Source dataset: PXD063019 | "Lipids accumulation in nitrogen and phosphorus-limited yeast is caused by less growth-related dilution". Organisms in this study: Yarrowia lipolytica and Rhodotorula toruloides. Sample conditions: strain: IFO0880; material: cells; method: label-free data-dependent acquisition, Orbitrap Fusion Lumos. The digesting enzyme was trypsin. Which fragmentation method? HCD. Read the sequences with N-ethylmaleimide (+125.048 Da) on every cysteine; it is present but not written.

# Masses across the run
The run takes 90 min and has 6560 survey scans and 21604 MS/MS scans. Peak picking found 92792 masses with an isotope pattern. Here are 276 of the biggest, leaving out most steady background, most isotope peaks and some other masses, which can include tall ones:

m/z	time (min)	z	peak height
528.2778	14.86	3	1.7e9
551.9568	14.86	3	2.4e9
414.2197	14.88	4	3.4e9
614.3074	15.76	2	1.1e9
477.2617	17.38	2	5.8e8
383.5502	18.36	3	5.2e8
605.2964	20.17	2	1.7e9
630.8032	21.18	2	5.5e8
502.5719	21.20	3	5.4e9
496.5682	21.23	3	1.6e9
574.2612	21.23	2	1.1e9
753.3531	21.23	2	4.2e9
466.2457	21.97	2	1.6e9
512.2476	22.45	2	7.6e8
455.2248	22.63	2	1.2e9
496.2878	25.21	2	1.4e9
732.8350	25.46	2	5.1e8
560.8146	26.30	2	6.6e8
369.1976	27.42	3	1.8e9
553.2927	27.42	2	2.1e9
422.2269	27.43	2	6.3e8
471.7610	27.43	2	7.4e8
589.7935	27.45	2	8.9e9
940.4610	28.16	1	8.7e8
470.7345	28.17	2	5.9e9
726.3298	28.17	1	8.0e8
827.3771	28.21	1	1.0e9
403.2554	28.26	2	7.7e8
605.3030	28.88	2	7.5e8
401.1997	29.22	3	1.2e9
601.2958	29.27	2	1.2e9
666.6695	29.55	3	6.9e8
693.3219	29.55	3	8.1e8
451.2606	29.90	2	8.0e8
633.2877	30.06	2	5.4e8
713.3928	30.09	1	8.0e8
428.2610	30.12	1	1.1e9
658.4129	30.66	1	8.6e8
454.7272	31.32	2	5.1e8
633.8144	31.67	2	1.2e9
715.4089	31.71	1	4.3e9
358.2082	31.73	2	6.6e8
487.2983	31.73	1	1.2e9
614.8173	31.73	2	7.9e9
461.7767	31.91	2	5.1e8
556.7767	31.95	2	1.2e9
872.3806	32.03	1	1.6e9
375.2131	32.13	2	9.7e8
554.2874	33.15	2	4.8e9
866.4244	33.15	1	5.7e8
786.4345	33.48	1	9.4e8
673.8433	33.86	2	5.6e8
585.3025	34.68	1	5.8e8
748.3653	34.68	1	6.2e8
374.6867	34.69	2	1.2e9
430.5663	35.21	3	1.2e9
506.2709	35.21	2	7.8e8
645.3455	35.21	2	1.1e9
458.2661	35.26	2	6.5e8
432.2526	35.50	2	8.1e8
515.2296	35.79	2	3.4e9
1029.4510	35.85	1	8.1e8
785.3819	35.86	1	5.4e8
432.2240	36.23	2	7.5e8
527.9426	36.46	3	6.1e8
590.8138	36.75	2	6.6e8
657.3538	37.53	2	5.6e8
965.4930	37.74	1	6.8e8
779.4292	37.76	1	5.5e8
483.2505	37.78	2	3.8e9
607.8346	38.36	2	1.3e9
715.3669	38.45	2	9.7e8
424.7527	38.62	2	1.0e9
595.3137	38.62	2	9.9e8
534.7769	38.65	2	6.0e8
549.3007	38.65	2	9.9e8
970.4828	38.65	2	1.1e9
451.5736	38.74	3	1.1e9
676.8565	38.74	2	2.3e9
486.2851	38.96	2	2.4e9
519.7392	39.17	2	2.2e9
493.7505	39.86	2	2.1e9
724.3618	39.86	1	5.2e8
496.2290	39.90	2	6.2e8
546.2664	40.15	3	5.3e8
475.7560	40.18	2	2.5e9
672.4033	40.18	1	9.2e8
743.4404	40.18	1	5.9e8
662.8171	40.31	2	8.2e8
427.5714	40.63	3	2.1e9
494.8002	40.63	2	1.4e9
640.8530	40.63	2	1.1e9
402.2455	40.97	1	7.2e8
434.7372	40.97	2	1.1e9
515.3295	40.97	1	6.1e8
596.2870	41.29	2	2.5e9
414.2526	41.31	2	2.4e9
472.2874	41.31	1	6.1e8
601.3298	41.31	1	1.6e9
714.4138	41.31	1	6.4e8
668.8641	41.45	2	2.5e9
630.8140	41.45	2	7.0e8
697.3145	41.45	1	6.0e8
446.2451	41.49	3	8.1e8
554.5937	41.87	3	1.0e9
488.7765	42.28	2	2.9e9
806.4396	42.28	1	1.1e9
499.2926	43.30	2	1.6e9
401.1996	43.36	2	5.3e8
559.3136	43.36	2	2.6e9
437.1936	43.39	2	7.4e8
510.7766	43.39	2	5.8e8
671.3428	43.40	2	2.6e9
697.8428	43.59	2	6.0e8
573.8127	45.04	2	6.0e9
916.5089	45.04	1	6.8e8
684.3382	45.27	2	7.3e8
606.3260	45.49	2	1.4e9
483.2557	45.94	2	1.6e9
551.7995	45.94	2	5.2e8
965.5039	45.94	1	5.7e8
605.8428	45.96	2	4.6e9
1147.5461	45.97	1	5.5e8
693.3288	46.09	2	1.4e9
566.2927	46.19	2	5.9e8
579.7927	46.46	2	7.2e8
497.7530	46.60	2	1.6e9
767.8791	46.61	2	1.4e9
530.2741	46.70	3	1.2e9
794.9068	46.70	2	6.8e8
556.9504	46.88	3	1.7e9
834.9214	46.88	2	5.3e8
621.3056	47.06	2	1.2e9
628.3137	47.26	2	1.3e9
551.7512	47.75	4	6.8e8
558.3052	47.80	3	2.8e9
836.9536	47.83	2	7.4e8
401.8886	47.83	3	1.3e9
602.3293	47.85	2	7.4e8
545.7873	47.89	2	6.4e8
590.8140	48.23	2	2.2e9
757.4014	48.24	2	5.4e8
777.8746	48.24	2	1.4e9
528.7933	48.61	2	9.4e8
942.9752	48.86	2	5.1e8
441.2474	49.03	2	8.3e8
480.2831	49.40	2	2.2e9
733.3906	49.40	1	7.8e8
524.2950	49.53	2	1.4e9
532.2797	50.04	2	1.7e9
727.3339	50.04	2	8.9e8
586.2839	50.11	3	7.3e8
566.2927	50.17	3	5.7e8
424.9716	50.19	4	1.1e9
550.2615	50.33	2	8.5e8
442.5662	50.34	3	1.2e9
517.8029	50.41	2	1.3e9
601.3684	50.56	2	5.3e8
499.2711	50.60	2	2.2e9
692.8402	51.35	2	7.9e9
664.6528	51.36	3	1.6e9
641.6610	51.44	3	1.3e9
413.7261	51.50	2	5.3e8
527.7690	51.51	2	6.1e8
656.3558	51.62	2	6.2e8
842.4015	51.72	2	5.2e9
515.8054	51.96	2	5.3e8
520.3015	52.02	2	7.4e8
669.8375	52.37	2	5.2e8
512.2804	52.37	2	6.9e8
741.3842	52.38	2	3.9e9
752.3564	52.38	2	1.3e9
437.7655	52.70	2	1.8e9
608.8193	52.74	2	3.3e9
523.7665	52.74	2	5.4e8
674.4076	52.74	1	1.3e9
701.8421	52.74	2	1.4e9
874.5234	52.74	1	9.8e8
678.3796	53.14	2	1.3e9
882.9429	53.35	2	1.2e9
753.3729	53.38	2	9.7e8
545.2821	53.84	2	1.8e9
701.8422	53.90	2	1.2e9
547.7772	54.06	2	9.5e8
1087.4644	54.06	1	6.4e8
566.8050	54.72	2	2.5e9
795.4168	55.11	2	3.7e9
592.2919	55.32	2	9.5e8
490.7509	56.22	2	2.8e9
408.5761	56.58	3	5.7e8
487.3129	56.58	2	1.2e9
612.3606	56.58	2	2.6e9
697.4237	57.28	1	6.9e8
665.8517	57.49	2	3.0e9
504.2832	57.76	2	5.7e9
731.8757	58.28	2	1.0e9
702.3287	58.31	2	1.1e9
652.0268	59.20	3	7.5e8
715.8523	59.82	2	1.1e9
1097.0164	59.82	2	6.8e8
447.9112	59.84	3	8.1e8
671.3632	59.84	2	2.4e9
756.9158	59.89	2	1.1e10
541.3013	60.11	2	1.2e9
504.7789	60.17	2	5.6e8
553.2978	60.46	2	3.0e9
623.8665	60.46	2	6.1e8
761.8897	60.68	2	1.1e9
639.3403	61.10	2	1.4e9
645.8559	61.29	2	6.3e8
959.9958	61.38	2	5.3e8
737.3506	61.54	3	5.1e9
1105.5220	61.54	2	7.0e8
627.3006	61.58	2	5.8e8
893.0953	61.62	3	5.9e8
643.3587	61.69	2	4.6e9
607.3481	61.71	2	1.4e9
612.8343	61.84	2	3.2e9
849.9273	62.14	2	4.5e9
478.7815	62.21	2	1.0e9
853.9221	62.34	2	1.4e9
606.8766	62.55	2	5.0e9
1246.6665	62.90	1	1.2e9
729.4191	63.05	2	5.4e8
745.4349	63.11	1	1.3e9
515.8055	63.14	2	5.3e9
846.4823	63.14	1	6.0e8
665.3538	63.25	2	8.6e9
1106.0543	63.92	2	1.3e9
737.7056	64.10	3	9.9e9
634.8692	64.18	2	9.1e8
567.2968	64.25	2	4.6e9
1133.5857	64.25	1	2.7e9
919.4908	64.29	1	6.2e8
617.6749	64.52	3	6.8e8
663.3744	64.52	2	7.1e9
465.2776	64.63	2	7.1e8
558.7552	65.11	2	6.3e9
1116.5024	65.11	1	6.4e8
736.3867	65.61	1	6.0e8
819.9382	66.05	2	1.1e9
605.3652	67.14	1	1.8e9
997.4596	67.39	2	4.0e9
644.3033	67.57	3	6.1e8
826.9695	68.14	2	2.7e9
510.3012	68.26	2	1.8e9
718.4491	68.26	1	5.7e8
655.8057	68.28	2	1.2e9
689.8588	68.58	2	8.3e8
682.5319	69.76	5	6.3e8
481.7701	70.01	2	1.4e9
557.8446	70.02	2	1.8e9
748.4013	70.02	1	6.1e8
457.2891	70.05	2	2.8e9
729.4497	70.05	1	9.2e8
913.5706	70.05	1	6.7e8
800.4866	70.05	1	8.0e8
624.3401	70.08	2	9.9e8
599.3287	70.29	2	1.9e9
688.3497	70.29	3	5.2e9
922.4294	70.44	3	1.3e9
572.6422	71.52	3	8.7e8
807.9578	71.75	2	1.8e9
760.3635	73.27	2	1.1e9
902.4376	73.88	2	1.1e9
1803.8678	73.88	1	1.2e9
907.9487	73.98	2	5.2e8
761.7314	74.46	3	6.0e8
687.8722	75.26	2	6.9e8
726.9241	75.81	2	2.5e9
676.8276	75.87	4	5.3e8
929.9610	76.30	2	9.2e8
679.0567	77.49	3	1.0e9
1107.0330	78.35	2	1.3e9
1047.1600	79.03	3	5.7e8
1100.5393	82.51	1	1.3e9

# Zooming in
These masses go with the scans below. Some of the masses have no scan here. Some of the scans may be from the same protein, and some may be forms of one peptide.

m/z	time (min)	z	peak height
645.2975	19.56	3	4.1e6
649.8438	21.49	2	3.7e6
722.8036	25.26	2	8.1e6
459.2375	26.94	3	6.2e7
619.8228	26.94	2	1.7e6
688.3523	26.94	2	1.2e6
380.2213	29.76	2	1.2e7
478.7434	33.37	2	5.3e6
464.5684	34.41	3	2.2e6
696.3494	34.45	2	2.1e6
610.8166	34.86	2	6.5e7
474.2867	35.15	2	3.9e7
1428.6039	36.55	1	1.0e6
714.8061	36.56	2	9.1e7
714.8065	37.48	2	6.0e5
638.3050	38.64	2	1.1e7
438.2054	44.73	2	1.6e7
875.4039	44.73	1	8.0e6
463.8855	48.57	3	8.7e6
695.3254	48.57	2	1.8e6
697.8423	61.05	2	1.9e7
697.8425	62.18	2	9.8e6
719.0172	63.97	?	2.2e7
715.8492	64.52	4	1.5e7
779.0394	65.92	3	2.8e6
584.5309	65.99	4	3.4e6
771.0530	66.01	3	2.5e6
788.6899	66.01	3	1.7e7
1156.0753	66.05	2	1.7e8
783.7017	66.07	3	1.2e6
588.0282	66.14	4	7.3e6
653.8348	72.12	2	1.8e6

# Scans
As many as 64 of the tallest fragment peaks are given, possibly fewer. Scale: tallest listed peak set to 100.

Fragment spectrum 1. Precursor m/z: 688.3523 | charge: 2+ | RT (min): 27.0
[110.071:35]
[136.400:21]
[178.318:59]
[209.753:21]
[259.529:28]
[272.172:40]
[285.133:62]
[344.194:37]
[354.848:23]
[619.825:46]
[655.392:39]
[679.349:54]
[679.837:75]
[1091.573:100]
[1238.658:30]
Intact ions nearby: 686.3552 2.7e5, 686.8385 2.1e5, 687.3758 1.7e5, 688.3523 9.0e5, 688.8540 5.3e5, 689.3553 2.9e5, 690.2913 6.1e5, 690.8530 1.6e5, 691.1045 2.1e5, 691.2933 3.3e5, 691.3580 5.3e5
Hits:
- HFNNAHGINVPR (prob. 90%)
Protein: UTP--glucose-1-phosphate uridylyltransferase (FGENESH: predicted gene_17.195, A0A0K3CVX1)
Identified fragments: 272.172 y2; 655.392 y6; 1091.573 y10; 1238.658 y11; 619.825 y11++; 285.133 b2; 679.349 parent-H2O++; 679.837 parent-NH3++; 110.071 imm H

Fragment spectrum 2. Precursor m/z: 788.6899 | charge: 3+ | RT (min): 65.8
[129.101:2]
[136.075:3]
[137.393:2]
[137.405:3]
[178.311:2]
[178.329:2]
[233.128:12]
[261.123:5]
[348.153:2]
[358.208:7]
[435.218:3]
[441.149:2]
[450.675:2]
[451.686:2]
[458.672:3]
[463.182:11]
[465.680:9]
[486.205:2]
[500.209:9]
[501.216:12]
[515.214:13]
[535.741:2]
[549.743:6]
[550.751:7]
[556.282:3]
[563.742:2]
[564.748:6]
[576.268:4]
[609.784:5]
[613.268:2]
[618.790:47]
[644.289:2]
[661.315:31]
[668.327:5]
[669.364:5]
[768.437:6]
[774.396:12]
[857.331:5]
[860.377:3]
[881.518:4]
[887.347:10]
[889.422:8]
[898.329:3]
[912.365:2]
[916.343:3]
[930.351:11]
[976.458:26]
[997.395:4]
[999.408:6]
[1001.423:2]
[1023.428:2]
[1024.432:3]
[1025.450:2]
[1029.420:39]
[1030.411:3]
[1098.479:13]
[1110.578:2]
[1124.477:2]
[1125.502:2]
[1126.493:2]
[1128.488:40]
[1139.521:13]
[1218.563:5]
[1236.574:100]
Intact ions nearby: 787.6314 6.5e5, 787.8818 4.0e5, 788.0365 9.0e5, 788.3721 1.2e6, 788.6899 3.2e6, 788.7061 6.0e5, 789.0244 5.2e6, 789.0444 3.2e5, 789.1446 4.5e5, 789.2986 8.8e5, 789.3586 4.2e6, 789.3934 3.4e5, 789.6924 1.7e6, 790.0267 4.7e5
Hits:
- IQPPSPEQVVPYSDLPESSNK and an iron(III) ion in place of three protons (+52.911 Da), position not fixed by the fragments (prob. 40%)
Protein: UTP--glucose-1-phosphate uridylyltransferase (FGENESH: predicted gene_17.195, A0A0K3CVX1), if the peptide is right
Identified fragments: 435.218 y4; 661.315 y6; 774.396 y7; 889.422 y8; 976.458 y9; 1139.521 y10; 1236.574 y11; 618.790 y11++; 668.327 y12++; 930.351 b8; 1029.420 b9; 1128.488 b10; 129.101 y1-H2O; 644.289 y6-NH3; 1218.563 y11-H2O; 609.784 y11-H2O++; 1001.423 a9; 233.128 PY-CO internal; 261.123 PY internal; 348.153 PYS internal; 463.182 PYSD internal; 576.268 PYSDL internal; 136.075 imm Y

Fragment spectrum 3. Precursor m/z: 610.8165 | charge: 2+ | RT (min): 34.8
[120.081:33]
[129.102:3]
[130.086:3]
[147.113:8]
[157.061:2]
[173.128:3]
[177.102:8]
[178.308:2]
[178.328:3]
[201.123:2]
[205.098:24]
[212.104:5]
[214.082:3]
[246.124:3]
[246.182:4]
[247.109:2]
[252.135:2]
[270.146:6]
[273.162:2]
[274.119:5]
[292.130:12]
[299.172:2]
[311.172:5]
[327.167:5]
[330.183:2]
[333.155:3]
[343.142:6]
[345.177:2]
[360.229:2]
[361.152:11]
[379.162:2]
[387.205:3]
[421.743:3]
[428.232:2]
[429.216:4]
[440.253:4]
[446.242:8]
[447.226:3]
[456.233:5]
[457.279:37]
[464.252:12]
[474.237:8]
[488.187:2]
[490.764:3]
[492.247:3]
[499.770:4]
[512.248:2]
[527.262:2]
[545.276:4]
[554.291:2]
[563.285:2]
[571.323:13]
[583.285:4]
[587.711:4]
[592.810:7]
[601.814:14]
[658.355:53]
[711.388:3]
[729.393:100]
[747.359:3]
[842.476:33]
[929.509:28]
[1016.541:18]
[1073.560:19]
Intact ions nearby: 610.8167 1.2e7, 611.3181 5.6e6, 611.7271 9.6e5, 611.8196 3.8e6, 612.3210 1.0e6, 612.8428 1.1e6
Hits:
- FGSSLASNPNVK (prob. 99%)
Protein: UTP--glucose-1-phosphate uridylyltransferase (FGENESH: predicted gene_17.195, A0A0K3CVX1)
Identified fragments: 147.113 y1; 246.182 y2; 360.229 y3; 457.279 y4; 571.323 y5; 658.355 y6; 729.393 y7; 842.476 y8; 421.743 y8++; 929.509 y9; 1016.541 y10; 1073.560 y11; 205.098 b2; 292.130 b3; 379.162 b4; 492.247 b5; 563.285 b6; 129.102 y1-H2O; 130.086 y1-NH3; 440.253 y4-NH3; 554.291 y5-NH3; 711.388 y7-H2O; 499.770 y10-H2O++; 274.119 b3-H2O; 361.152 b4-H2O; 474.237 b5-H2O; 545.276 b6-H2O; 177.102 a2; 464.252 a5; 601.814 parent-H2O++; 173.128 SL-CO internal; 201.123 SL internal; 212.104 NP internal; 311.172 PNV internal; 345.177 GSSL internal; 120.081 imm F

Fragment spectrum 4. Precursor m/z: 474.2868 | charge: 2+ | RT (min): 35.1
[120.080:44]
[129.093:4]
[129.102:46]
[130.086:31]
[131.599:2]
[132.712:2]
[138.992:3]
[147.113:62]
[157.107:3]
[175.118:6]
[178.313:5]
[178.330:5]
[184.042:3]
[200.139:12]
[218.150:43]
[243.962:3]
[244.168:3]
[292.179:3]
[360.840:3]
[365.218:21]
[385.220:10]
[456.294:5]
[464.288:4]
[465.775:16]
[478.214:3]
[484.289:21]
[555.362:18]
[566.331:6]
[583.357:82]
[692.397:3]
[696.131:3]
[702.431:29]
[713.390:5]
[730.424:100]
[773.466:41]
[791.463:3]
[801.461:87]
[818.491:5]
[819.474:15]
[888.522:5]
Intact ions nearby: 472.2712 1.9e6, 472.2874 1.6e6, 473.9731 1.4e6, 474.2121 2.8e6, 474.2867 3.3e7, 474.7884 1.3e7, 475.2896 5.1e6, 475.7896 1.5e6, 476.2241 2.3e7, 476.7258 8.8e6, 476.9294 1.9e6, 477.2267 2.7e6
Hits:
- RVEVVFAK (prob. 99%)
Protein: Beta-lactamase/transpeptidase-like protein (AAT19DRAFT_13295, A0A2T0AE53)
Identified fragments: 147.113 y1; 218.150 y2; 365.218 y3; 464.288 y4; 692.397 y6; 791.463 y7; 385.220 b3; 484.289 b4; 583.357 b5; 292.179 b5++; 730.424 b6; 801.461 b7; 129.102 y1-H2O; 130.086 y1-NH3; 200.139 y2-H2O; 566.331 b5-NH3; 456.294 a4; 555.362 a5; 702.431 a6; 773.466 a7; 465.775 parent-NH3++; 120.080 imm F

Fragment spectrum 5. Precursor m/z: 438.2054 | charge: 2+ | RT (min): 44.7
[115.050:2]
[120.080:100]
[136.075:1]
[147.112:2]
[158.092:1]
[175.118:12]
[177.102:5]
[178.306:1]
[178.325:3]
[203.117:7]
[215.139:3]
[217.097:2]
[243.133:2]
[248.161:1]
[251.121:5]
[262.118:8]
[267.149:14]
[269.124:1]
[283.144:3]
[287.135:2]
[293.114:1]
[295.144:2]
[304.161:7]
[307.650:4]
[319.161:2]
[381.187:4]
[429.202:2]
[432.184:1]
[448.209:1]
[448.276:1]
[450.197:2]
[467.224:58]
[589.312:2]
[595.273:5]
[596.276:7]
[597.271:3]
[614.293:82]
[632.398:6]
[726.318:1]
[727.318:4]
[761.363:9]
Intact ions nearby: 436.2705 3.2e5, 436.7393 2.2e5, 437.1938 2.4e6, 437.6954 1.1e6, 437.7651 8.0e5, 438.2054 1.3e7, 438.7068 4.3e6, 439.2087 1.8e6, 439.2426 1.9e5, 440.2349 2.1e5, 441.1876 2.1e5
Hits:
- GGFFYER (prob. 90%)
Protein: BY PROTMAP: gi|472587963|gb|EMS25459.1| alpha 1,2-mannosyltransferase, glycosyltransferase family 15 protein [Rhodosporidium toruloides NP11] gi|647401534|emb|CDR47845.1| RHTO0S15e02674g1_1 [Rhodos... (FGENESH: predicted gene_7.424, A0A0K3CGV9)
Identified fragments: 175.118 y1; 304.161 y2; 467.224 y3; 614.293 y4; 307.650 y4++; 761.363 y5; 381.187 y5++; 115.050 b2; 262.118 b3; 158.092 y1-NH3; 287.135 y2-NH3; 450.197 y3-NH3; 596.276 y4-H2O; 597.271 y4-NH3; 429.202 parent-H2O++; 267.149 FF-CO internal; 293.114 YE internal; 295.144 FF internal; 120.080 imm F; 136.075 imm Y

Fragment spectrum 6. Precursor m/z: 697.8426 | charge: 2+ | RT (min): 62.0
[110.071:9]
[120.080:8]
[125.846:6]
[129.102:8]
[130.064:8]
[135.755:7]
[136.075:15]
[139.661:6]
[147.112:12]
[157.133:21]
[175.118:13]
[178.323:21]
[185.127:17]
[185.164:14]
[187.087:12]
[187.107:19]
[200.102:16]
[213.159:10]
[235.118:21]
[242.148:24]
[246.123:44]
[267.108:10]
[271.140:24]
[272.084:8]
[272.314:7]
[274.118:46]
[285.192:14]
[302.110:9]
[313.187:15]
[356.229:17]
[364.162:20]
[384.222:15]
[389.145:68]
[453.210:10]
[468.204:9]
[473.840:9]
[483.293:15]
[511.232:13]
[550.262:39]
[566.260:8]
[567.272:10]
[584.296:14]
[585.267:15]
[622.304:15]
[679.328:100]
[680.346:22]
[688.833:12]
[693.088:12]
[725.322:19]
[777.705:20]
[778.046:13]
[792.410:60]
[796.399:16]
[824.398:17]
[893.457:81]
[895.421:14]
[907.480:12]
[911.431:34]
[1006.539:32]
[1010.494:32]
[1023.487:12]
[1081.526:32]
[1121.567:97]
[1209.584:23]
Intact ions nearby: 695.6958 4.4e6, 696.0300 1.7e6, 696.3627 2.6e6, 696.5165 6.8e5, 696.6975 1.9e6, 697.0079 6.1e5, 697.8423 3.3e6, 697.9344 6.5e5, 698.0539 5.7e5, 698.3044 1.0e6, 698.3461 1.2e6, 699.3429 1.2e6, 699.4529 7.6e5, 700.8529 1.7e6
Hits:
- SWDLTIGAETSSK (prob. 99%)
Protein: Ribosome biogenesis protein YTM1 (YTM1, A0A2T0AAQ5)
Identified fragments: 147.112 y1; 622.304 y6; 679.328 y7; 792.410 y8; 893.457 y9; 1006.539 y10; 1121.567 y11; 274.118 b2; 389.145 b3; 129.102 y1-H2O; 585.267 b5-H2O; 246.123 a2; 688.833 parent-H2O++; 242.148 IGA internal

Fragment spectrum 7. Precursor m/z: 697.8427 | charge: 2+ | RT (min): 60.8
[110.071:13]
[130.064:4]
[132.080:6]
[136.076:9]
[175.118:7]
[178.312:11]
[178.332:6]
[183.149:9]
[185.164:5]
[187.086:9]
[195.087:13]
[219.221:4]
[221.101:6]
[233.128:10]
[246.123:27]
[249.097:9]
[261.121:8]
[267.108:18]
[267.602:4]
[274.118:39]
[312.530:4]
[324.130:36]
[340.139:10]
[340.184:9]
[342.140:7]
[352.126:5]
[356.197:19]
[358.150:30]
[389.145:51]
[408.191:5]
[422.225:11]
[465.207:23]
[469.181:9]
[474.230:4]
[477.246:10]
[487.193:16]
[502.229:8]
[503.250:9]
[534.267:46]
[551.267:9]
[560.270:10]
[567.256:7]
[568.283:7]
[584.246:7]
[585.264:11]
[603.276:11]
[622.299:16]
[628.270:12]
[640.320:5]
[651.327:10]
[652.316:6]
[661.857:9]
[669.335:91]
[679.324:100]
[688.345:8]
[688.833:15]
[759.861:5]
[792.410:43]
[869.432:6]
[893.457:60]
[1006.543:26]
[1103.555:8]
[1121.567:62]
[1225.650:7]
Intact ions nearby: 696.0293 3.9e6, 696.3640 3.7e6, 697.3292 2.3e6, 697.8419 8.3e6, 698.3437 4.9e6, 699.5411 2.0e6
The same precursor as scan 6. Recurring here: that scan's b2, b3, y6, y7, y8, y9, y10 and y11.
Hits:
- SWDLTIGAETSSK (prob. 99%)
Protein: Ribosome biogenesis protein YTM1 (YTM1, A0A2T0AAQ5)
Identified fragments: 422.225 y4; 551.267 y5; 622.299 y6; 679.324 y7; 792.410 y8; 893.457 y9; 1006.543 y10; 1121.567 y11; 274.118 b2; 389.145 b3; 502.229 b4; 603.276 b5; 1103.555 y11-H2O; 585.264 b5-H2O; 246.123 a2; 688.833 parent-H2O++

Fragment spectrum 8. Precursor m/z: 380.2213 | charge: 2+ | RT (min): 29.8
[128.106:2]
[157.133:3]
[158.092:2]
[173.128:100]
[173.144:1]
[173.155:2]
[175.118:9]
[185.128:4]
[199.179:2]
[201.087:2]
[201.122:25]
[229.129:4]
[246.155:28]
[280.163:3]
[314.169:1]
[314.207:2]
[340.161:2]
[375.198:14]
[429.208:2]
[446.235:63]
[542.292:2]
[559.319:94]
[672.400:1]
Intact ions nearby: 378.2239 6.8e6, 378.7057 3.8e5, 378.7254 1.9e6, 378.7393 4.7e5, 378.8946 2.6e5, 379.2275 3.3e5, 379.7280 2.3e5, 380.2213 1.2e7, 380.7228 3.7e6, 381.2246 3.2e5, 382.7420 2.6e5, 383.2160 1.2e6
Hits:
- SLIAEAR (prob. 75%)
- SLLAEAR (prob. 20%)
These differ only by I and L, which have the same mass.
Protein: glycerol kinase (FGENESH: predicted gene_14.241, A0A0K3CQU6)
Identified fragments for the first candidate: 175.118 y1; 246.155 y2; 375.198 y3; 446.235 y4; 559.319 y5; 280.163 y5++; 672.400 y6; 201.122 b2; 314.207 b3; 158.092 y1-NH3; 229.129 y2-NH3; 429.208 y4-NH3; 542.292 y5-NH3; 173.128 a2; 157.133 IA-CO internal; 185.128 IA internal; 201.087 AE internal; 314.169 IAE internal

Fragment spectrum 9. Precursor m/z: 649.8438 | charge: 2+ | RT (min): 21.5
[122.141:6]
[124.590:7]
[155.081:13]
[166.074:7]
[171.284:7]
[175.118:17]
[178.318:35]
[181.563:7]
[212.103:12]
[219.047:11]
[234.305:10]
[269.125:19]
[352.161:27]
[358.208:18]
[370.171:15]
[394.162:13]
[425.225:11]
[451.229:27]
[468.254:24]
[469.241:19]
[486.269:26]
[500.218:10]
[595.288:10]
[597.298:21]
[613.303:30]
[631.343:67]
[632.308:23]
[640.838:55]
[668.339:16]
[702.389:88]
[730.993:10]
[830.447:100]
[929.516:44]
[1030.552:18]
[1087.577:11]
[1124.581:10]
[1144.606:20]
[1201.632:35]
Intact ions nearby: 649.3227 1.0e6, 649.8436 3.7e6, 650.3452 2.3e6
Hits:
- PGGGTVQAGTAVQR (prob. 99%)
Protein: Arrestin-like N-terminal domain-containing protein (AAT19DRAFT_8426, A0A2T0AH72)
Identified fragments: 175.118 y1; 631.343 y6; 702.389 y7; 830.447 y8; 929.516 y9; 1030.552 y10; 1087.577 y11; 1144.606 y12; 1201.632 y13; 155.081 b2; 212.103 b3; 269.125 b4; 370.171 b5; 469.241 b6; 597.298 b7; 668.339 b8; 1124.581 b13; 352.161 b5-H2O; 451.229 b6-H2O; 640.838 parent-H2O++

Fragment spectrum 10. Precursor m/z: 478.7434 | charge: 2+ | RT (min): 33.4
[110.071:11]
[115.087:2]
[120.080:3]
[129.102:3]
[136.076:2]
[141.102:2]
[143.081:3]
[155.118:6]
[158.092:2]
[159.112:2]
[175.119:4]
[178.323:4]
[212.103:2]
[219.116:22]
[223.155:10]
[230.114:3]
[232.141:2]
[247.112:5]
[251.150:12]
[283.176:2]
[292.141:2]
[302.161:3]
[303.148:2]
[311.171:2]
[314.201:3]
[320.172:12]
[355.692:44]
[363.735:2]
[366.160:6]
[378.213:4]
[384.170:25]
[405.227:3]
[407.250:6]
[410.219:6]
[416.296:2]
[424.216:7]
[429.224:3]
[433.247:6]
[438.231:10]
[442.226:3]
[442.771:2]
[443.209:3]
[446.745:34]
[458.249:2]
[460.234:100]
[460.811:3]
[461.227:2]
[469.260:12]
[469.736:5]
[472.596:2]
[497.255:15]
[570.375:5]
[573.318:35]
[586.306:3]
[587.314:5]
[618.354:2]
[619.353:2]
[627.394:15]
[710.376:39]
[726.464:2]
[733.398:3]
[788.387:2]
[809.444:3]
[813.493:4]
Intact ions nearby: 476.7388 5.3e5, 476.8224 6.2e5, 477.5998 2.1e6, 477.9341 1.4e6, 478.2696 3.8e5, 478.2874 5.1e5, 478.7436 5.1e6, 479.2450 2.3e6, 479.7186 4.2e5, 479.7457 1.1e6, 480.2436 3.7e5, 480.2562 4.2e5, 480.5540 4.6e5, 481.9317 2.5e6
Hits:
- M(ox)VHIPMGR (prob. 99%)
Protein: BY PROTMAP: gi|342320976|gb|EGU12914.1| Short-chain dehydrogenase [Rhodotorula glutinis ATCC 204091] (FGENESH: predicted gene_5.395, A0A0K3CB59)
Identified fragments: 175.119 y1; 232.141 y2; 460.234 y4; 573.318 y5; 710.376 y6; 355.692 y6++; 809.444 y7; 405.227 y7++; 247.112 b2; 384.170 b3; 497.255 b4; 158.092 y1-NH3; 442.226 y4-H2O; 443.209 y4-NH3; 320.172 b3-CH4SO; 366.160 b3-H2O; 219.116 a2; 469.260 a4; 446.745 parent-CH4SO++; 469.736 parent-H2O++; 223.155 HI-CO internal; 251.150 HI internal; 110.071 imm H

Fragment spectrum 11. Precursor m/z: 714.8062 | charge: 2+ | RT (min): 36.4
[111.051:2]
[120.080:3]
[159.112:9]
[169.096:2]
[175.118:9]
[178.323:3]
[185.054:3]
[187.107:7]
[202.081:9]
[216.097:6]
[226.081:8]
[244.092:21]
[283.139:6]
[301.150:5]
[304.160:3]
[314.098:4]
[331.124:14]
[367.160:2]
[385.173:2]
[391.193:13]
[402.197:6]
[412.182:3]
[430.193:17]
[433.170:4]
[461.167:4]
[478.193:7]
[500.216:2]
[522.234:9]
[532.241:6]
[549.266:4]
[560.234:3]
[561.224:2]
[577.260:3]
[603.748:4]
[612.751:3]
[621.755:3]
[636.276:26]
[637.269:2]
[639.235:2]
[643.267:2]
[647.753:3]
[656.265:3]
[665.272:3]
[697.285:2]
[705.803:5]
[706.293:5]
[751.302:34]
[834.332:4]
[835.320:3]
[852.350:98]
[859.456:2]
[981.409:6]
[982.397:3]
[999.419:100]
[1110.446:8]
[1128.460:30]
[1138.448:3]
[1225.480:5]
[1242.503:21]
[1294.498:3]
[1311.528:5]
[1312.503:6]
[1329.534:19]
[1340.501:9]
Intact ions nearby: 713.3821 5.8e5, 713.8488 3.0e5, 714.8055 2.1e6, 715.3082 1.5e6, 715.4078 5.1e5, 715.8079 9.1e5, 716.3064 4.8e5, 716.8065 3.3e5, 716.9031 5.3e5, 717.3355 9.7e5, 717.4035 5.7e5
Hits:
- VSNEFTDNMSER (prob. 99%)
Protein: Chalcone-flavanone isomerase-domain containing protein (FGENESH: predicted gene_9.221, A0A0K3CH23)
Identified fragments: 175.118 y1; 304.160 y2; 391.193 y3; 522.234 y4; 636.276 y5; 751.302 y6; 852.350 y7; 999.419 y8; 500.216 y8++; 1128.460 y9; 1242.503 y10; 621.755 y10++; 1329.534 y11; 665.272 y11++; 187.107 b2; 301.150 b3; 430.193 b4; 577.260 b5; 834.332 y7-H2O; 835.320 y7-NH3; 981.409 y8-H2O; 982.397 y8-NH3; 1110.446 y9-H2O; 1225.480 y10-NH3; 612.751 y10-H2O++; 1311.528 y11-H2O; 1312.503 y11-NH3; 656.265 y11-H2O++; 169.096 b2-H2O; 283.139 b3-H2O; 412.182 b4-H2O; 560.234 b5-NH3; 159.112 a2; 402.197 a4; 549.266 a5; 705.803 parent-H2O++; 706.293 parent-NH3++; 202.081 SN internal; 216.097 NE-CO internal; 226.081 NE-H2O internal; 244.092 NE internal; 331.124 SNE internal; 478.193 SNEF internal; 120.080 imm F

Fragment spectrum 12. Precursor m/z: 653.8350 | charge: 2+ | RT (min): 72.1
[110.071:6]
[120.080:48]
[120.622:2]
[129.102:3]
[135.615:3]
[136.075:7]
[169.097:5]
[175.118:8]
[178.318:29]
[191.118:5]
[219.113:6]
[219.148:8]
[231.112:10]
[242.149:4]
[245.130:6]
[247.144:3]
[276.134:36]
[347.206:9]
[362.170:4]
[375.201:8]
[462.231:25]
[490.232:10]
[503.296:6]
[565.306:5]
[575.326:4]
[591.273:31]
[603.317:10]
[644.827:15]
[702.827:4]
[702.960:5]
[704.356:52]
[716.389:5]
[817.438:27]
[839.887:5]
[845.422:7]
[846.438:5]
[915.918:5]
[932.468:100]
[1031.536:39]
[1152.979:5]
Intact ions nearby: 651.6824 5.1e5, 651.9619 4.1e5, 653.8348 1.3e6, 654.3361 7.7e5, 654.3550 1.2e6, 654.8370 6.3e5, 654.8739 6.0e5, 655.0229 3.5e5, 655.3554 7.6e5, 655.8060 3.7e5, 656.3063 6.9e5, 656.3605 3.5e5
Hits:
- GAFVDILEGTER (prob. 85%)
- GAFVDLLEGTER (prob. 10%)
These differ only by I and L, which have the same mass.
Protein: Beta-lactamase/transpeptidase-like protein (AAT19DRAFT_13295, A0A2T0AE53)
Identified fragments for the first candidate: 175.118 y1; 462.231 y4; 591.273 y5; 704.356 y6; 817.438 y7; 932.468 y8; 1031.536 y9; 276.134 b3; 375.201 b4; 490.232 b5; 603.317 b6; 716.389 b7; 347.206 a4; 644.827 parent-H2O++; 191.118 AF-CO internal; 219.113 AF internal; 219.148 FV-CO internal; 247.144 FV internal; 362.170 FVD internal; 120.080 imm F

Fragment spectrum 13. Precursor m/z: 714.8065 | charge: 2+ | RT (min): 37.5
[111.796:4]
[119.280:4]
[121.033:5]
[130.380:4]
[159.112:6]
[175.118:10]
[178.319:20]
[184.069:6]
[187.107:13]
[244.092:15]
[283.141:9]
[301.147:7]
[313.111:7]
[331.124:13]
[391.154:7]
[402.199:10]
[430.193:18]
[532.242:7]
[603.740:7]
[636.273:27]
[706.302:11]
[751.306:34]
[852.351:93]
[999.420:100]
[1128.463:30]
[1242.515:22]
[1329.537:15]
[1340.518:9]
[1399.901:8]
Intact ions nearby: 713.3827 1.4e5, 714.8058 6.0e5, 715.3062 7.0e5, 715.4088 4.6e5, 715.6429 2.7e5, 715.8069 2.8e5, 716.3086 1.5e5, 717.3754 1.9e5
Same precursor as scan 11. Recurring here: that scan's y1, y5, y6, y7, y8, y9, y10 and y11.
Hits:
- VSNEFTDNMSER (prob. 99%)
Protein: Chalcone-flavanone isomerase-domain containing protein (FGENESH: predicted gene_9.221, A0A0K3CH23)
Identified fragments: 175.118 y1; 636.273 y5; 751.306 y6; 852.351 y7; 999.420 y8; 1128.463 y9; 1242.515 y10; 1329.537 y11; 187.107 b2; 301.147 b3; 430.193 b4; 283.141 b3-H2O; 159.112 a2; 402.199 a4; 706.302 parent-NH3++; 244.092 NE internal; 331.124 SNE internal

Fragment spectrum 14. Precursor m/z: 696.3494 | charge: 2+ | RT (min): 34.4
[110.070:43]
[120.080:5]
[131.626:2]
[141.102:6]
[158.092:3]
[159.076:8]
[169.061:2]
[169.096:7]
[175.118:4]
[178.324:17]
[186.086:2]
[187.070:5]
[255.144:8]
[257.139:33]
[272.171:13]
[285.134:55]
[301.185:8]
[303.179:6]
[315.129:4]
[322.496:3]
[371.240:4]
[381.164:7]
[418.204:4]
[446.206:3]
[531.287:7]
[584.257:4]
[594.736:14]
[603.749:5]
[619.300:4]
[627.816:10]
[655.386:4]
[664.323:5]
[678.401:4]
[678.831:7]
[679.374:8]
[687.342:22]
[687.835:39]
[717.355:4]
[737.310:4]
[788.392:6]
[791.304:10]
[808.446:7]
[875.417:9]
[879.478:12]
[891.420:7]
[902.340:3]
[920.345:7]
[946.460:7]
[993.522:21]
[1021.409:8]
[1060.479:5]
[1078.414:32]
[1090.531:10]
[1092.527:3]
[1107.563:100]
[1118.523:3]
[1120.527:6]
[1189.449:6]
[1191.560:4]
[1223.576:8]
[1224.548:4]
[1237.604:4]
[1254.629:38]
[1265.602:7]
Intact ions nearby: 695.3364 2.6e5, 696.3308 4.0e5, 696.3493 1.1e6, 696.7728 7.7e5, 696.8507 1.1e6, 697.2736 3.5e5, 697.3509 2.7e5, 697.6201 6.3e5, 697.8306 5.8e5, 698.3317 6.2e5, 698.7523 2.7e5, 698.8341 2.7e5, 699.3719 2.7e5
Against scan 1, this peptide measures about 15.99 Da heavier. Recurring here: scan 1's b2, y2 and y6. Shifted by that mass, divided by the ion's charge: scan 1's y10 to 1107.563, y11 to 1254.629, y11++ to 627.816.
Hits:
- HFNNAH(ox)GINVPR (prob. 75%)
Protein: UTP--glucose-1-phosphate uridylyltransferase (FGENESH: predicted gene_17.195, A0A0K3CVX1), if the peptide is right
Identified fragments: 175.118 y1; 272.171 y2; 371.240 y3; 655.386 y6; 808.446 y7; 879.478 y8; 993.522 y9; 1107.563 y10; 1254.629 y11; 627.816 y11++; 285.134 b2; 584.257 b5; 737.310 b6; 1120.527 b10; 158.092 y1-NH3; 255.144 y2-NH3; 1090.531 y10-NH3; 1237.604 y11-NH3; 619.300 y11-NH3++; 381.164 b3-H2O; 257.139 a2; 1092.527 a10; 687.342 parent-H2O++; 687.835 parent-NH3++; 186.086 NA internal; 110.070 imm H; 120.080 imm F

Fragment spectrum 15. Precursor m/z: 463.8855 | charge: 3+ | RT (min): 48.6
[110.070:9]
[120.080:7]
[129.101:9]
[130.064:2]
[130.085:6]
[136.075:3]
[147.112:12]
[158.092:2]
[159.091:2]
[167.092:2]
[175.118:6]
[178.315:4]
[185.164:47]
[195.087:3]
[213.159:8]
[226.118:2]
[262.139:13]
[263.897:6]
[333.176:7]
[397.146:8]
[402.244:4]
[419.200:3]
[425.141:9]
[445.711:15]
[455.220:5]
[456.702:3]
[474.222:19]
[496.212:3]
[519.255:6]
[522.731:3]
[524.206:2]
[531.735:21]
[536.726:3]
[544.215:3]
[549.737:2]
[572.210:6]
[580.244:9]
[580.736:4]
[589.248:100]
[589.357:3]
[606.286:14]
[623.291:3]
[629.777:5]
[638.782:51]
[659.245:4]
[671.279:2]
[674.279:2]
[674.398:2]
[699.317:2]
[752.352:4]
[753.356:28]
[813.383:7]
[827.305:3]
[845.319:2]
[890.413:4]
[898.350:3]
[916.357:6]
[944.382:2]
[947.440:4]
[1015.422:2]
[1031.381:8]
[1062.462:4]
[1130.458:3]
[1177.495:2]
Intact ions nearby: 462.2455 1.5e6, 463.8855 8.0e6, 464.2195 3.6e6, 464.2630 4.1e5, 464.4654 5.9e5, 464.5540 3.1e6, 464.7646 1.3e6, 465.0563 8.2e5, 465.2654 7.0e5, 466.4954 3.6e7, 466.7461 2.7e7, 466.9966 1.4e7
Hits:
- LVDDGHFSWADK (prob. 99%)
Protein: Beta-lactamase/transpeptidase-like protein (AAT19DRAFT_13295, A0A2T0AE53)
Identified fragments: 147.112 y1; 262.139 y2; 333.176 y3; 167.092 y3++; 519.255 y4; 606.286 y5; 753.356 y6; 890.413 y7; 445.711 y7++; 947.440 y8; 474.222 y8++; 1062.462 y9; 531.735 y9++; 1177.495 y10; 589.248 y10++; 638.782 y11++; 213.159 b2; 129.101 y1-H2O; 130.085 y1-NH3; 522.731 y9-H2O++; 580.244 y10-H2O++; 580.736 y10-NH3++; 629.777 y11-H2O++; 185.164 a2; 195.087 GH internal; 425.141 DDGH internal; 110.070 imm H; 120.080 imm F; 159.091 imm W

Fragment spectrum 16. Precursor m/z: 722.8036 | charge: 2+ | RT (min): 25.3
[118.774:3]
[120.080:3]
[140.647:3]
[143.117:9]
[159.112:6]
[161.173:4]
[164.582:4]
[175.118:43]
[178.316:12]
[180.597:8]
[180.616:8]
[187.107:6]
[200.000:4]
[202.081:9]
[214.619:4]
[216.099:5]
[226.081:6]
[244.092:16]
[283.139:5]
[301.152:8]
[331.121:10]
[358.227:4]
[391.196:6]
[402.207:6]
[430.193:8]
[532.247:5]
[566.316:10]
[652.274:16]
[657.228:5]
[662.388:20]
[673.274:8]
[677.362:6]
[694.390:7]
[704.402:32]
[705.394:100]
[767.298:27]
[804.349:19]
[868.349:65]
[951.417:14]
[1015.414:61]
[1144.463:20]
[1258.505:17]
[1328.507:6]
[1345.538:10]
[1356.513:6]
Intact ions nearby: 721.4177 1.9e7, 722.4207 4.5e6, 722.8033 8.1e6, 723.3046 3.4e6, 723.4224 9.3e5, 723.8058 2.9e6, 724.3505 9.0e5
Against scan 13, this peptide measures about 15.99 Da heavier. Shared peaks include scan 13's b2, b3, b4 and y1. Shifted by that mass: scan 13's y5 to 652.274, y6 to 767.298, y7 to 868.349, y8 to 1015.414, y9 to 1144.463.
Hits:
- VSNEFTDNM(ox)SER (prob. 99%)
Protein: Chalcone-flavanone isomerase-domain containing protein (FGENESH: predicted gene_9.221, A0A0K3CH23)
Identified fragments: 175.118 y1; 391.196 y3; 652.274 y5; 767.298 y6; 868.349 y7; 1015.414 y8; 1144.463 y9; 1258.505 y10; 1345.538 y11; 673.274 y11++; 187.107 b2; 301.152 b3; 430.193 b4; 804.349 y7-CH4SO; 951.417 y8-CH4SO; 1328.507 y11-NH3; 283.139 b3-H2O; 159.112 a2; 202.081 SN internal; 216.099 NE-CO internal; 226.081 NE-H2O internal; 244.092 NE internal; 120.080 imm F

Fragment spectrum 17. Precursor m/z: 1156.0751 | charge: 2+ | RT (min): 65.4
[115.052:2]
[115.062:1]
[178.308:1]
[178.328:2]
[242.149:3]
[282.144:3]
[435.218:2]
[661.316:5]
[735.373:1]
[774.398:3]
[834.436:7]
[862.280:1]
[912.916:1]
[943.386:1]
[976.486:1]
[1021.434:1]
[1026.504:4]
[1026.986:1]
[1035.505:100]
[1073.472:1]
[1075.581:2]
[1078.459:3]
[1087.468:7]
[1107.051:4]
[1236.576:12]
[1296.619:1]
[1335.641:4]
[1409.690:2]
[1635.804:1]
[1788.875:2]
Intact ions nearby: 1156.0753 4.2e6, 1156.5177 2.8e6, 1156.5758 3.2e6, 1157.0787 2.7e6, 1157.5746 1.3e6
Hits:
- IQPPSPEQVVPYSDLPESSNK (prob. 90%)
Protein: UTP--glucose-1-phosphate uridylyltransferase (FGENESH: predicted gene_17.195, A0A0K3CVX1)
Identified fragments: 435.218 y4; 661.316 y6; 774.398 y7; 1236.576 y11; 1335.641 y12; 1788.875 y16; 1035.505 y19++; 242.149 b2; 1075.581 b10; 1026.504 y19-H2O++; 1026.986 y19-NH3++; 282.144 PPS internal

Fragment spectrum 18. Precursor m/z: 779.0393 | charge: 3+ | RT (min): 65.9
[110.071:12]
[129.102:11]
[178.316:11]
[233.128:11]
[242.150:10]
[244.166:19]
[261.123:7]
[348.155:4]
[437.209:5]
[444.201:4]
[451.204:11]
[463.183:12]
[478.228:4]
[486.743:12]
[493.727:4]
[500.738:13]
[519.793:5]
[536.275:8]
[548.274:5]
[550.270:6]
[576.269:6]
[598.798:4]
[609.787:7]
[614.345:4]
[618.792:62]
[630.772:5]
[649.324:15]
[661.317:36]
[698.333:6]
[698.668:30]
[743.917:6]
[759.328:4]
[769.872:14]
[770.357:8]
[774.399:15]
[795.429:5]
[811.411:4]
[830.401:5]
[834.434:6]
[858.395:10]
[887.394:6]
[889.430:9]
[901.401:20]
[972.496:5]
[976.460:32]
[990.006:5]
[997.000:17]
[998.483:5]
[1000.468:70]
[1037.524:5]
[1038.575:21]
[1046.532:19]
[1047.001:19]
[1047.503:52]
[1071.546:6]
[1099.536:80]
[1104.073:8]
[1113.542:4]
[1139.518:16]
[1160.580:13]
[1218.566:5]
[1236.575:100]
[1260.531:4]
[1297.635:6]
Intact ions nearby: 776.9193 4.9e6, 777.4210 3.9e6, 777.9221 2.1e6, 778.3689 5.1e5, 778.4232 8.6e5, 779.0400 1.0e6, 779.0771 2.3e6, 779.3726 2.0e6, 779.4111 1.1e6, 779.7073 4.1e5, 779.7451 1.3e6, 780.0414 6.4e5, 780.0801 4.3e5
Compared with scan 17, this peptide measures about 23.96 Da heavier. The peaks in common include that scan's b2, y6, y7 and y11. Shifted by that mass: scan 17's b10 to 1099.536.
Hits:
- IQPPSPEQVVPYSDLPESSNK plus an aluminium ion in place of three protons (+23.958 Da), site not determined (prob. 90%)
Protein: UTP--glucose-1-phosphate uridylyltransferase (FGENESH: predicted gene_17.195, A0A0K3CVX1)
Identified fragments: 661.317 y6; 774.399 y7; 889.430 y8; 976.460 y9; 1139.518 y10; 1236.575 y11; 618.792 y11++; 858.395 y15++; 242.150 b2; 901.401 b8; 1000.468 b9; 1099.536 b10; 129.102 y1-H2O; 1218.566 y11-H2O; 609.787 y11-H2O++; 1071.546 a10; 233.128 PY-CO internal; 261.123 PY internal; 348.155 PYS internal; 463.183 PYSD internal; 576.269 PYSDL internal

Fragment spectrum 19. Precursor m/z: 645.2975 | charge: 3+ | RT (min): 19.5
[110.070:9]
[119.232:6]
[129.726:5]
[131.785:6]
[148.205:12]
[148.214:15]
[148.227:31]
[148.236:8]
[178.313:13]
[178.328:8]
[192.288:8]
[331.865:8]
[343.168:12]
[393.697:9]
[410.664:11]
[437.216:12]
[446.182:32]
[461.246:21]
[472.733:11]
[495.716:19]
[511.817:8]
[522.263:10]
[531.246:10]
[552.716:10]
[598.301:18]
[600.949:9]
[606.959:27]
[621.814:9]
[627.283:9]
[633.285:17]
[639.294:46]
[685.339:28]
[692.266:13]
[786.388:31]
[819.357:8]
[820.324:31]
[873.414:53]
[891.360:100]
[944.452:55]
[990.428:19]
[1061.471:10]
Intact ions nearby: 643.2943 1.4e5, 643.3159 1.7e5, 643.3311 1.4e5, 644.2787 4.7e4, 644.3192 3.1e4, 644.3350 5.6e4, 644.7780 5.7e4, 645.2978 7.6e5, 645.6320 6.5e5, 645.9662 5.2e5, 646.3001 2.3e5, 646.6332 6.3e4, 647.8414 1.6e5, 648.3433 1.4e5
Hits:
- DRSSMDGAAVASTSHSQAR (prob. 99%)
Protein: Uncharacterized protein (AAT19DRAFT_9445, A0A2T0A272)
Identified fragments: 461.246 y4; 598.301 y5; 685.339 y6; 343.168 y6++; 786.388 y7; 393.697 y7++; 873.414 y8; 437.216 y8++; 944.452 y9; 472.733 y9++; 522.263 y10++; 621.814 y13++; 606.959 y18+++; 692.266 b6; 820.324 b8; 410.664 b8++; 891.360 b9; 446.182 b9++; 990.428 b10; 495.716 b10++; 1061.471 b11; 531.246 b11++; 639.294 parent-H2O+++; 110.070 imm H

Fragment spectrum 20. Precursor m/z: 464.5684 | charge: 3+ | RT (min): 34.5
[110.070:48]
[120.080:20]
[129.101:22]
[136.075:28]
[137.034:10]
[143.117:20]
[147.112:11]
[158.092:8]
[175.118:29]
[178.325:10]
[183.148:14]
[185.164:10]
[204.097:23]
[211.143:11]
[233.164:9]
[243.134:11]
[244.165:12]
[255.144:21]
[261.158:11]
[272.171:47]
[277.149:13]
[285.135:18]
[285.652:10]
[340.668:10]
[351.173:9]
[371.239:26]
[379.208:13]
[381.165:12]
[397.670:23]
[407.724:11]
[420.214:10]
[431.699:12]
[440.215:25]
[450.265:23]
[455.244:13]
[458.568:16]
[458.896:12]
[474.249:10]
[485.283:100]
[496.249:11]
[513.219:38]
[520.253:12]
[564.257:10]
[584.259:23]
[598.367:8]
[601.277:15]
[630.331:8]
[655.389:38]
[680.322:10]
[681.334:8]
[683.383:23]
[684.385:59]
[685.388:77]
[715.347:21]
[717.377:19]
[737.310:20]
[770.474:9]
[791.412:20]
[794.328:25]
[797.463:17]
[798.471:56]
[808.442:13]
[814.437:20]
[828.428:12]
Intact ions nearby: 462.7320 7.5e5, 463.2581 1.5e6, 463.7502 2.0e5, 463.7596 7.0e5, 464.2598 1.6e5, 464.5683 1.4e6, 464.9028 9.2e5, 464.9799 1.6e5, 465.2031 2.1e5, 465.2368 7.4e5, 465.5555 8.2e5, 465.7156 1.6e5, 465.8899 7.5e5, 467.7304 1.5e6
Against scan 1, the neutral mass is about 15.99 Da heavier. Shared peaks include that scan's b2, y2 and y6.
Hits:
- HFNNAH(ox)GINVPR (prob. 90%)
Protein: UTP--glucose-1-phosphate uridylyltransferase (FGENESH: predicted gene_17.195, A0A0K3CVX1)
Identified fragments: 175.118 y1; 272.171 y2; 371.239 y3; 485.283 y4; 598.367 y5; 655.389 y6; 808.442 y7; 285.135 b2; 513.219 b4; 584.259 b5; 737.310 b6; 794.328 b7; 397.670 b7++; 158.092 y1-NH3; 255.144 y2-NH3; 791.412 y7-NH3; 381.165 b3-H2O; 458.568 parent-H2O+++; 458.896 parent-NH3+++; 110.070 imm H; 120.080 imm F

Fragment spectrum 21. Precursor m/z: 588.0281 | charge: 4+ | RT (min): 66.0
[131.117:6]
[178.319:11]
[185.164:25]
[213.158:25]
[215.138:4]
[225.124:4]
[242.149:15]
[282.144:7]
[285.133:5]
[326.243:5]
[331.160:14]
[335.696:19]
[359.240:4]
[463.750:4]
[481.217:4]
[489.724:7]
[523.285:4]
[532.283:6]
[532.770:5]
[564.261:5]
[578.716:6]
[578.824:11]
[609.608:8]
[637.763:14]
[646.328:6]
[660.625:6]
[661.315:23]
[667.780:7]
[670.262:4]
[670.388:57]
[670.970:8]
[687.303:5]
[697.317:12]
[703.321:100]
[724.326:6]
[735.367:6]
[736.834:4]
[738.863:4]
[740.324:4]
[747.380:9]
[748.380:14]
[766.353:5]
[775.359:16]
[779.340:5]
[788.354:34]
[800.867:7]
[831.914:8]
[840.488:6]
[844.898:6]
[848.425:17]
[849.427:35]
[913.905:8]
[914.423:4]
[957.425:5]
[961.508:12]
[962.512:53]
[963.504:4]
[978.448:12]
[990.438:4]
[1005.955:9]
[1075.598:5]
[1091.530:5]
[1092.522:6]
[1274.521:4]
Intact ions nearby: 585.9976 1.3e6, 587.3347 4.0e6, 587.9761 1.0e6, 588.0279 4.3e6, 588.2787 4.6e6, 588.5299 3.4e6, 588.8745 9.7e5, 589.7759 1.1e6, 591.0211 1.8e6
Compared with scan 17, this peptide measures about 37.95 Da heavier. The peaks in common include scan 17's b2, b10 and y6. Shifted by that mass: that scan's y11 to 1274.521.
Hits:
- IQPPSPEQVVPYSDLPESSNK plus a calcium ion in place of two protons (+37.947 Da), site not determined (prob. 90%)
Protein: UTP--glucose-1-phosphate uridylyltransferase (FGENESH: predicted gene_17.195, A0A0K3CVX1)
Identified fragments: 564.261 y5; 661.315 y6; 331.160 y6++; 1274.521 y11; 637.763 y11++; 687.303 y12++; 736.834 y13++; 800.867 y14++; 913.905 y16++; 957.425 y17++; 1005.955 y18++; 242.149 b2; 523.285 b5; 1075.598 b10; 225.124 b2-NH3

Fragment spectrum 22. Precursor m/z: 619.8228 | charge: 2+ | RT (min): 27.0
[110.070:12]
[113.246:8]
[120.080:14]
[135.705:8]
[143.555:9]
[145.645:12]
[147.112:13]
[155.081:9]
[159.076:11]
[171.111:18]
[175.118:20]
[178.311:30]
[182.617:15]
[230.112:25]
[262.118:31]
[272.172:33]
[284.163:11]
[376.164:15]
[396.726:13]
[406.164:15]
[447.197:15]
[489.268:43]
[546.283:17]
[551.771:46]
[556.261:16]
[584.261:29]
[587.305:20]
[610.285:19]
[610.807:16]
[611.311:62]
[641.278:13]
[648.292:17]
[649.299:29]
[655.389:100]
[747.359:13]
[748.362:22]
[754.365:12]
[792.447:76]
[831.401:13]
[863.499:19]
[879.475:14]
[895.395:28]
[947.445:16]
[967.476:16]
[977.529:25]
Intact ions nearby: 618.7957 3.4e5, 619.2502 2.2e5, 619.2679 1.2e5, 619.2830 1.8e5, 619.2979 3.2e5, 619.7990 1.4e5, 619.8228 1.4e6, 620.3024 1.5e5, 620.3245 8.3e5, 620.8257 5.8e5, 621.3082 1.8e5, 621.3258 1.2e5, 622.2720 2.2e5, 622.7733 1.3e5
Against scan 20, the neutral mass is about 153.05 Da lighter. Recurring here: scan 20's y1, y2 and y6. Shifted by that mass: scan 20's b6 to 584.261 (b5 here), b7 to 641.278 (b6 here).
Hits:
- FNNAHGINVPR (prob. 99%)
Protein: UTP--glucose-1-phosphate uridylyltransferase (FGENESH: predicted gene_17.195, A0A0K3CVX1)
Identified fragments: 175.118 y1; 272.172 y2; 655.389 y6; 792.447 y7; 396.726 y7++; 977.529 y9; 489.268 y9++; 546.283 y10++; 262.118 b2; 376.164 b3; 447.197 b4; 584.261 b5; 641.278 b6; 754.365 b7; 967.476 b9; 556.261 a5; 611.311 parent-NH3++; 171.111 GI internal; 110.070 imm H; 120.080 imm F

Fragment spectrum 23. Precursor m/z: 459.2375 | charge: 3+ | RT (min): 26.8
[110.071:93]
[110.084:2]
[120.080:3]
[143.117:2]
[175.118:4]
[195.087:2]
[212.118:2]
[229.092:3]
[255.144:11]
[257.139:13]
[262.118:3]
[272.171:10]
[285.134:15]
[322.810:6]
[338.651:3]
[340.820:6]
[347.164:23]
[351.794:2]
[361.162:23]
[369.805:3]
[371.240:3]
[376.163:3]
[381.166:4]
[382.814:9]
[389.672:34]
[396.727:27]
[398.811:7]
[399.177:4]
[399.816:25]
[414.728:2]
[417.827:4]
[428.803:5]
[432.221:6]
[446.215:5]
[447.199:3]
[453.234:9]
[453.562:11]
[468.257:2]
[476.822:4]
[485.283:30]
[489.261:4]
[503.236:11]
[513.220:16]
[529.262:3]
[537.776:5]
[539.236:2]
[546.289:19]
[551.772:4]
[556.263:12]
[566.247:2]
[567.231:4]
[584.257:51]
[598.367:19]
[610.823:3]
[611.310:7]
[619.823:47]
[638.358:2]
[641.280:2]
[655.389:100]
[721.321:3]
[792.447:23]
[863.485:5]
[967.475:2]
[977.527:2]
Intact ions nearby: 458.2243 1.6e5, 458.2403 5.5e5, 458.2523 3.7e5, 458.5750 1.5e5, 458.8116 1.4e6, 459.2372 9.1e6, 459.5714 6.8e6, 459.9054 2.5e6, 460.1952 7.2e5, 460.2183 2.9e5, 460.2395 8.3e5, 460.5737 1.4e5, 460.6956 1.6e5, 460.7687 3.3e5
The same neutral mass as scan 1, at another charge and at about the same time. Recurring here: scan 1's b2, y2, y6 and y11++.
Hits:
- HFNNAHGINVPR (prob. 99%)
Protein: UTP--glucose-1-phosphate uridylyltransferase (FGENESH: predicted gene_17.195, A0A0K3CVX1)
Identified fragments: 175.118 y1; 272.171 y2; 371.240 y3; 485.283 y4; 598.367 y5; 655.389 y6; 792.447 y7; 396.727 y7++; 863.485 y8; 977.527 y9; 546.289 y10++; 619.823 y11++; 285.134 b2; 399.177 b3; 513.220 b4; 584.257 b5; 721.321 b6; 361.162 b6++; 389.672 b7++; 446.215 b8++; 503.236 b9++; 255.144 y2-NH3; 468.257 y4-NH3; 638.358 y6-NH3; 537.776 y10-NH3++; 611.310 y11-NH3++; 381.166 b3-H2O; 566.247 b5-H2O; 567.231 b5-NH3; 257.139 a2; 556.263 a5; 453.234 parent-H2O+++; 453.562 parent-NH3+++; 195.087 HG internal; 229.092 NN internal; 262.118 FN internal; 376.163 FNN internal; 447.199 FNNA internal; 110.071 imm H; 120.080 imm F

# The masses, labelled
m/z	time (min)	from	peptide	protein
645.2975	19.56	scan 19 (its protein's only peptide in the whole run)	DRSSMDGAAVASTSHSQAR	Uncharacterized protein (A0A2T0A272) (rests on one peptide)
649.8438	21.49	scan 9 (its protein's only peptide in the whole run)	PGGGTVQAGTAVQR	Arrestin-like N-terminal domain-containing protein (A0A2T0AH72) (rests on one peptide)
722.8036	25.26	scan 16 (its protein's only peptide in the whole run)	VSNEFTDNM(ox)SER	Chalcone-flavanone isomerase-domain containing protein (A0A0K3CH23) (rests on one peptide)
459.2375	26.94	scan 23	HFNNAHGINVPR	UTP--glucose-1-phosphate uridylyltransferase (A0A0K3CVX1)
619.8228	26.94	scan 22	FNNAHGINVPR	UTP--glucose-1-phosphate uridylyltransferase (A0A0K3CVX1)
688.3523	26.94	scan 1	HFNNAHGINVPR	UTP--glucose-1-phosphate uridylyltransferase (A0A0K3CVX1)
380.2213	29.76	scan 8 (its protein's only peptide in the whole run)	SLIAEAR (I or L uncertain)	glycerol kinase (A0A0K3CQU6) (rests on one peptide)
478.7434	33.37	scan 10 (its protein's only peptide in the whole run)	M(ox)VHIPMGR	BY PROTMAP: gi|342320976|gb|EGU12914.1| Short-chain dehydrogenase [Rhodotorula glutinis ATCC 204091] (A0A0K3CB59) (rests on one peptide)
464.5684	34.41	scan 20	HFNNAH(ox)GINVPR	UTP--glucose-1-phosphate uridylyltransferase (A0A0K3CVX1)
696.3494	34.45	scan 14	HFNNAH(ox)GINVPR (uncertain)	UTP--glucose-1-phosphate uridylyltransferase (A0A0K3CVX1), if the peptide is right
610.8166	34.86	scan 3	FGSSLASNPNVK	UTP--glucose-1-phosphate uridylyltransferase (A0A0K3CVX1)
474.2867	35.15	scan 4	RVEVVFAK	Beta-lactamase/transpeptidase-like protein (A0A2T0AE53)
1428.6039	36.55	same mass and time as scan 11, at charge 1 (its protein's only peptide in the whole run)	VSNEFTDNMSER	Chalcone-flavanone isomerase-domain containing protein (A0A0K3CH23) (rests on one peptide)
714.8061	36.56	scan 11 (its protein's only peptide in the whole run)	VSNEFTDNMSER	Chalcone-flavanone isomerase-domain containing protein (A0A0K3CH23) (rests on one peptide)
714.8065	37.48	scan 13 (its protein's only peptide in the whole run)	VSNEFTDNMSER	Chalcone-flavanone isomerase-domain containing protein (A0A0K3CH23) (rests on one peptide)
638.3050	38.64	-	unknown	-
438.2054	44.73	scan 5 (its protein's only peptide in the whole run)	GGFFYER	BY PROTMAP: gi|472587963|gb|EMS25459.1| alpha 1,2-mannosyltransferase, glycosyltransferase family 15 protein [Rhodosporidium toruloides NP11] gi|647401534|emb|CDR47845.1| RHTO0S15e02674g1_1 [Rhodos... (A0A0K3CGV9) (rests on one peptide)
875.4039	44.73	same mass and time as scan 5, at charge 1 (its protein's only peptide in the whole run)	GGFFYER	BY PROTMAP: gi|472587963|gb|EMS25459.1| alpha 1,2-mannosyltransferase, glycosyltransferase family 15 protein [Rhodosporidium toruloides NP11] gi|647401534|emb|CDR47845.1| RHTO0S15e02674g1_1 [Rhodos... (A0A0K3CGV9) (rests on one peptide)
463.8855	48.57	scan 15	LVDDGHFSWADK	Beta-lactamase/transpeptidase-like protein (A0A2T0AE53)
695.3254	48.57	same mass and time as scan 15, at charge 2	LVDDGHFSWADK	Beta-lactamase/transpeptidase-like protein (A0A2T0AE53)
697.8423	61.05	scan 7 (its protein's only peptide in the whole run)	SWDLTIGAETSSK	YTM1 (rests on one peptide)
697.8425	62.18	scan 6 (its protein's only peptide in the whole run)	SWDLTIGAETSSK	YTM1 (rests on one peptide)
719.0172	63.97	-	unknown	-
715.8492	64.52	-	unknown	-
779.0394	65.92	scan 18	IQPPSPEQVVPYSDLPESSNK plus an aluminium ion in place of three protons (+23.958 Da), site not determined	UTP--glucose-1-phosphate uridylyltransferase (A0A0K3CVX1)
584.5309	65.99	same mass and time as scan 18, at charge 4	IQPPSPEQVVPYSDLPESSNK and an aluminium ion in place of three protons (+23.958 Da), position not fixed by the fragments	UTP--glucose-1-phosphate uridylyltransferase (A0A0K3CVX1)
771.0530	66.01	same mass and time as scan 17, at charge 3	IQPPSPEQVVPYSDLPESSNK	UTP--glucose-1-phosphate uridylyltransferase (A0A0K3CVX1)
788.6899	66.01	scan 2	IQPPSPEQVVPYSDLPESSNK, carrying an iron(III) ion in place of three protons (+52.911 Da) at an undetermined site (only a guess)	UTP--glucose-1-phosphate uridylyltransferase (A0A0K3CVX1), if the peptide is right
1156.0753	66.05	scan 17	IQPPSPEQVVPYSDLPESSNK	UTP--glucose-1-phosphate uridylyltransferase (A0A0K3CVX1)
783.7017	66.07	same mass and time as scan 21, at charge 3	IQPPSPEQVVPYSDLPESSNK and a calcium ion in place of two protons (+37.947 Da), position not fixed by the fragments	UTP--glucose-1-phosphate uridylyltransferase (A0A0K3CVX1)
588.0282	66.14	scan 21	IQPPSPEQVVPYSDLPESSNK with a calcium ion in place of two protons (+37.947 Da) (unlocalised)	UTP--glucose-1-phosphate uridylyltransferase (A0A0K3CVX1)
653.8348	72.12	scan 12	GAFVDILEGTER	Beta-lactamase/transpeptidase-like protein (A0A2T0AE53)

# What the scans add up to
- Scans 1, 3, 17, 18, 20, 21, 22 and 23: 4 peptides of UTP--glucose-1-phosphate uridylyltransferase (FGENESH: predicted gene_17.195, A0A0K3CVX1). These scans cover residues 76-96, 366-377 and 717-728 of its 1046 residues. Scans 2 and 14 may belong here too.
- Scans 4, 12 and 15: 3 peptides of Beta-lactamase/transpeptidase-like protein (AAT19DRAFT_13295, A0A2T0AE53). These scans cover residues 104-115, 521-532 and 578-585 of its 586 residues.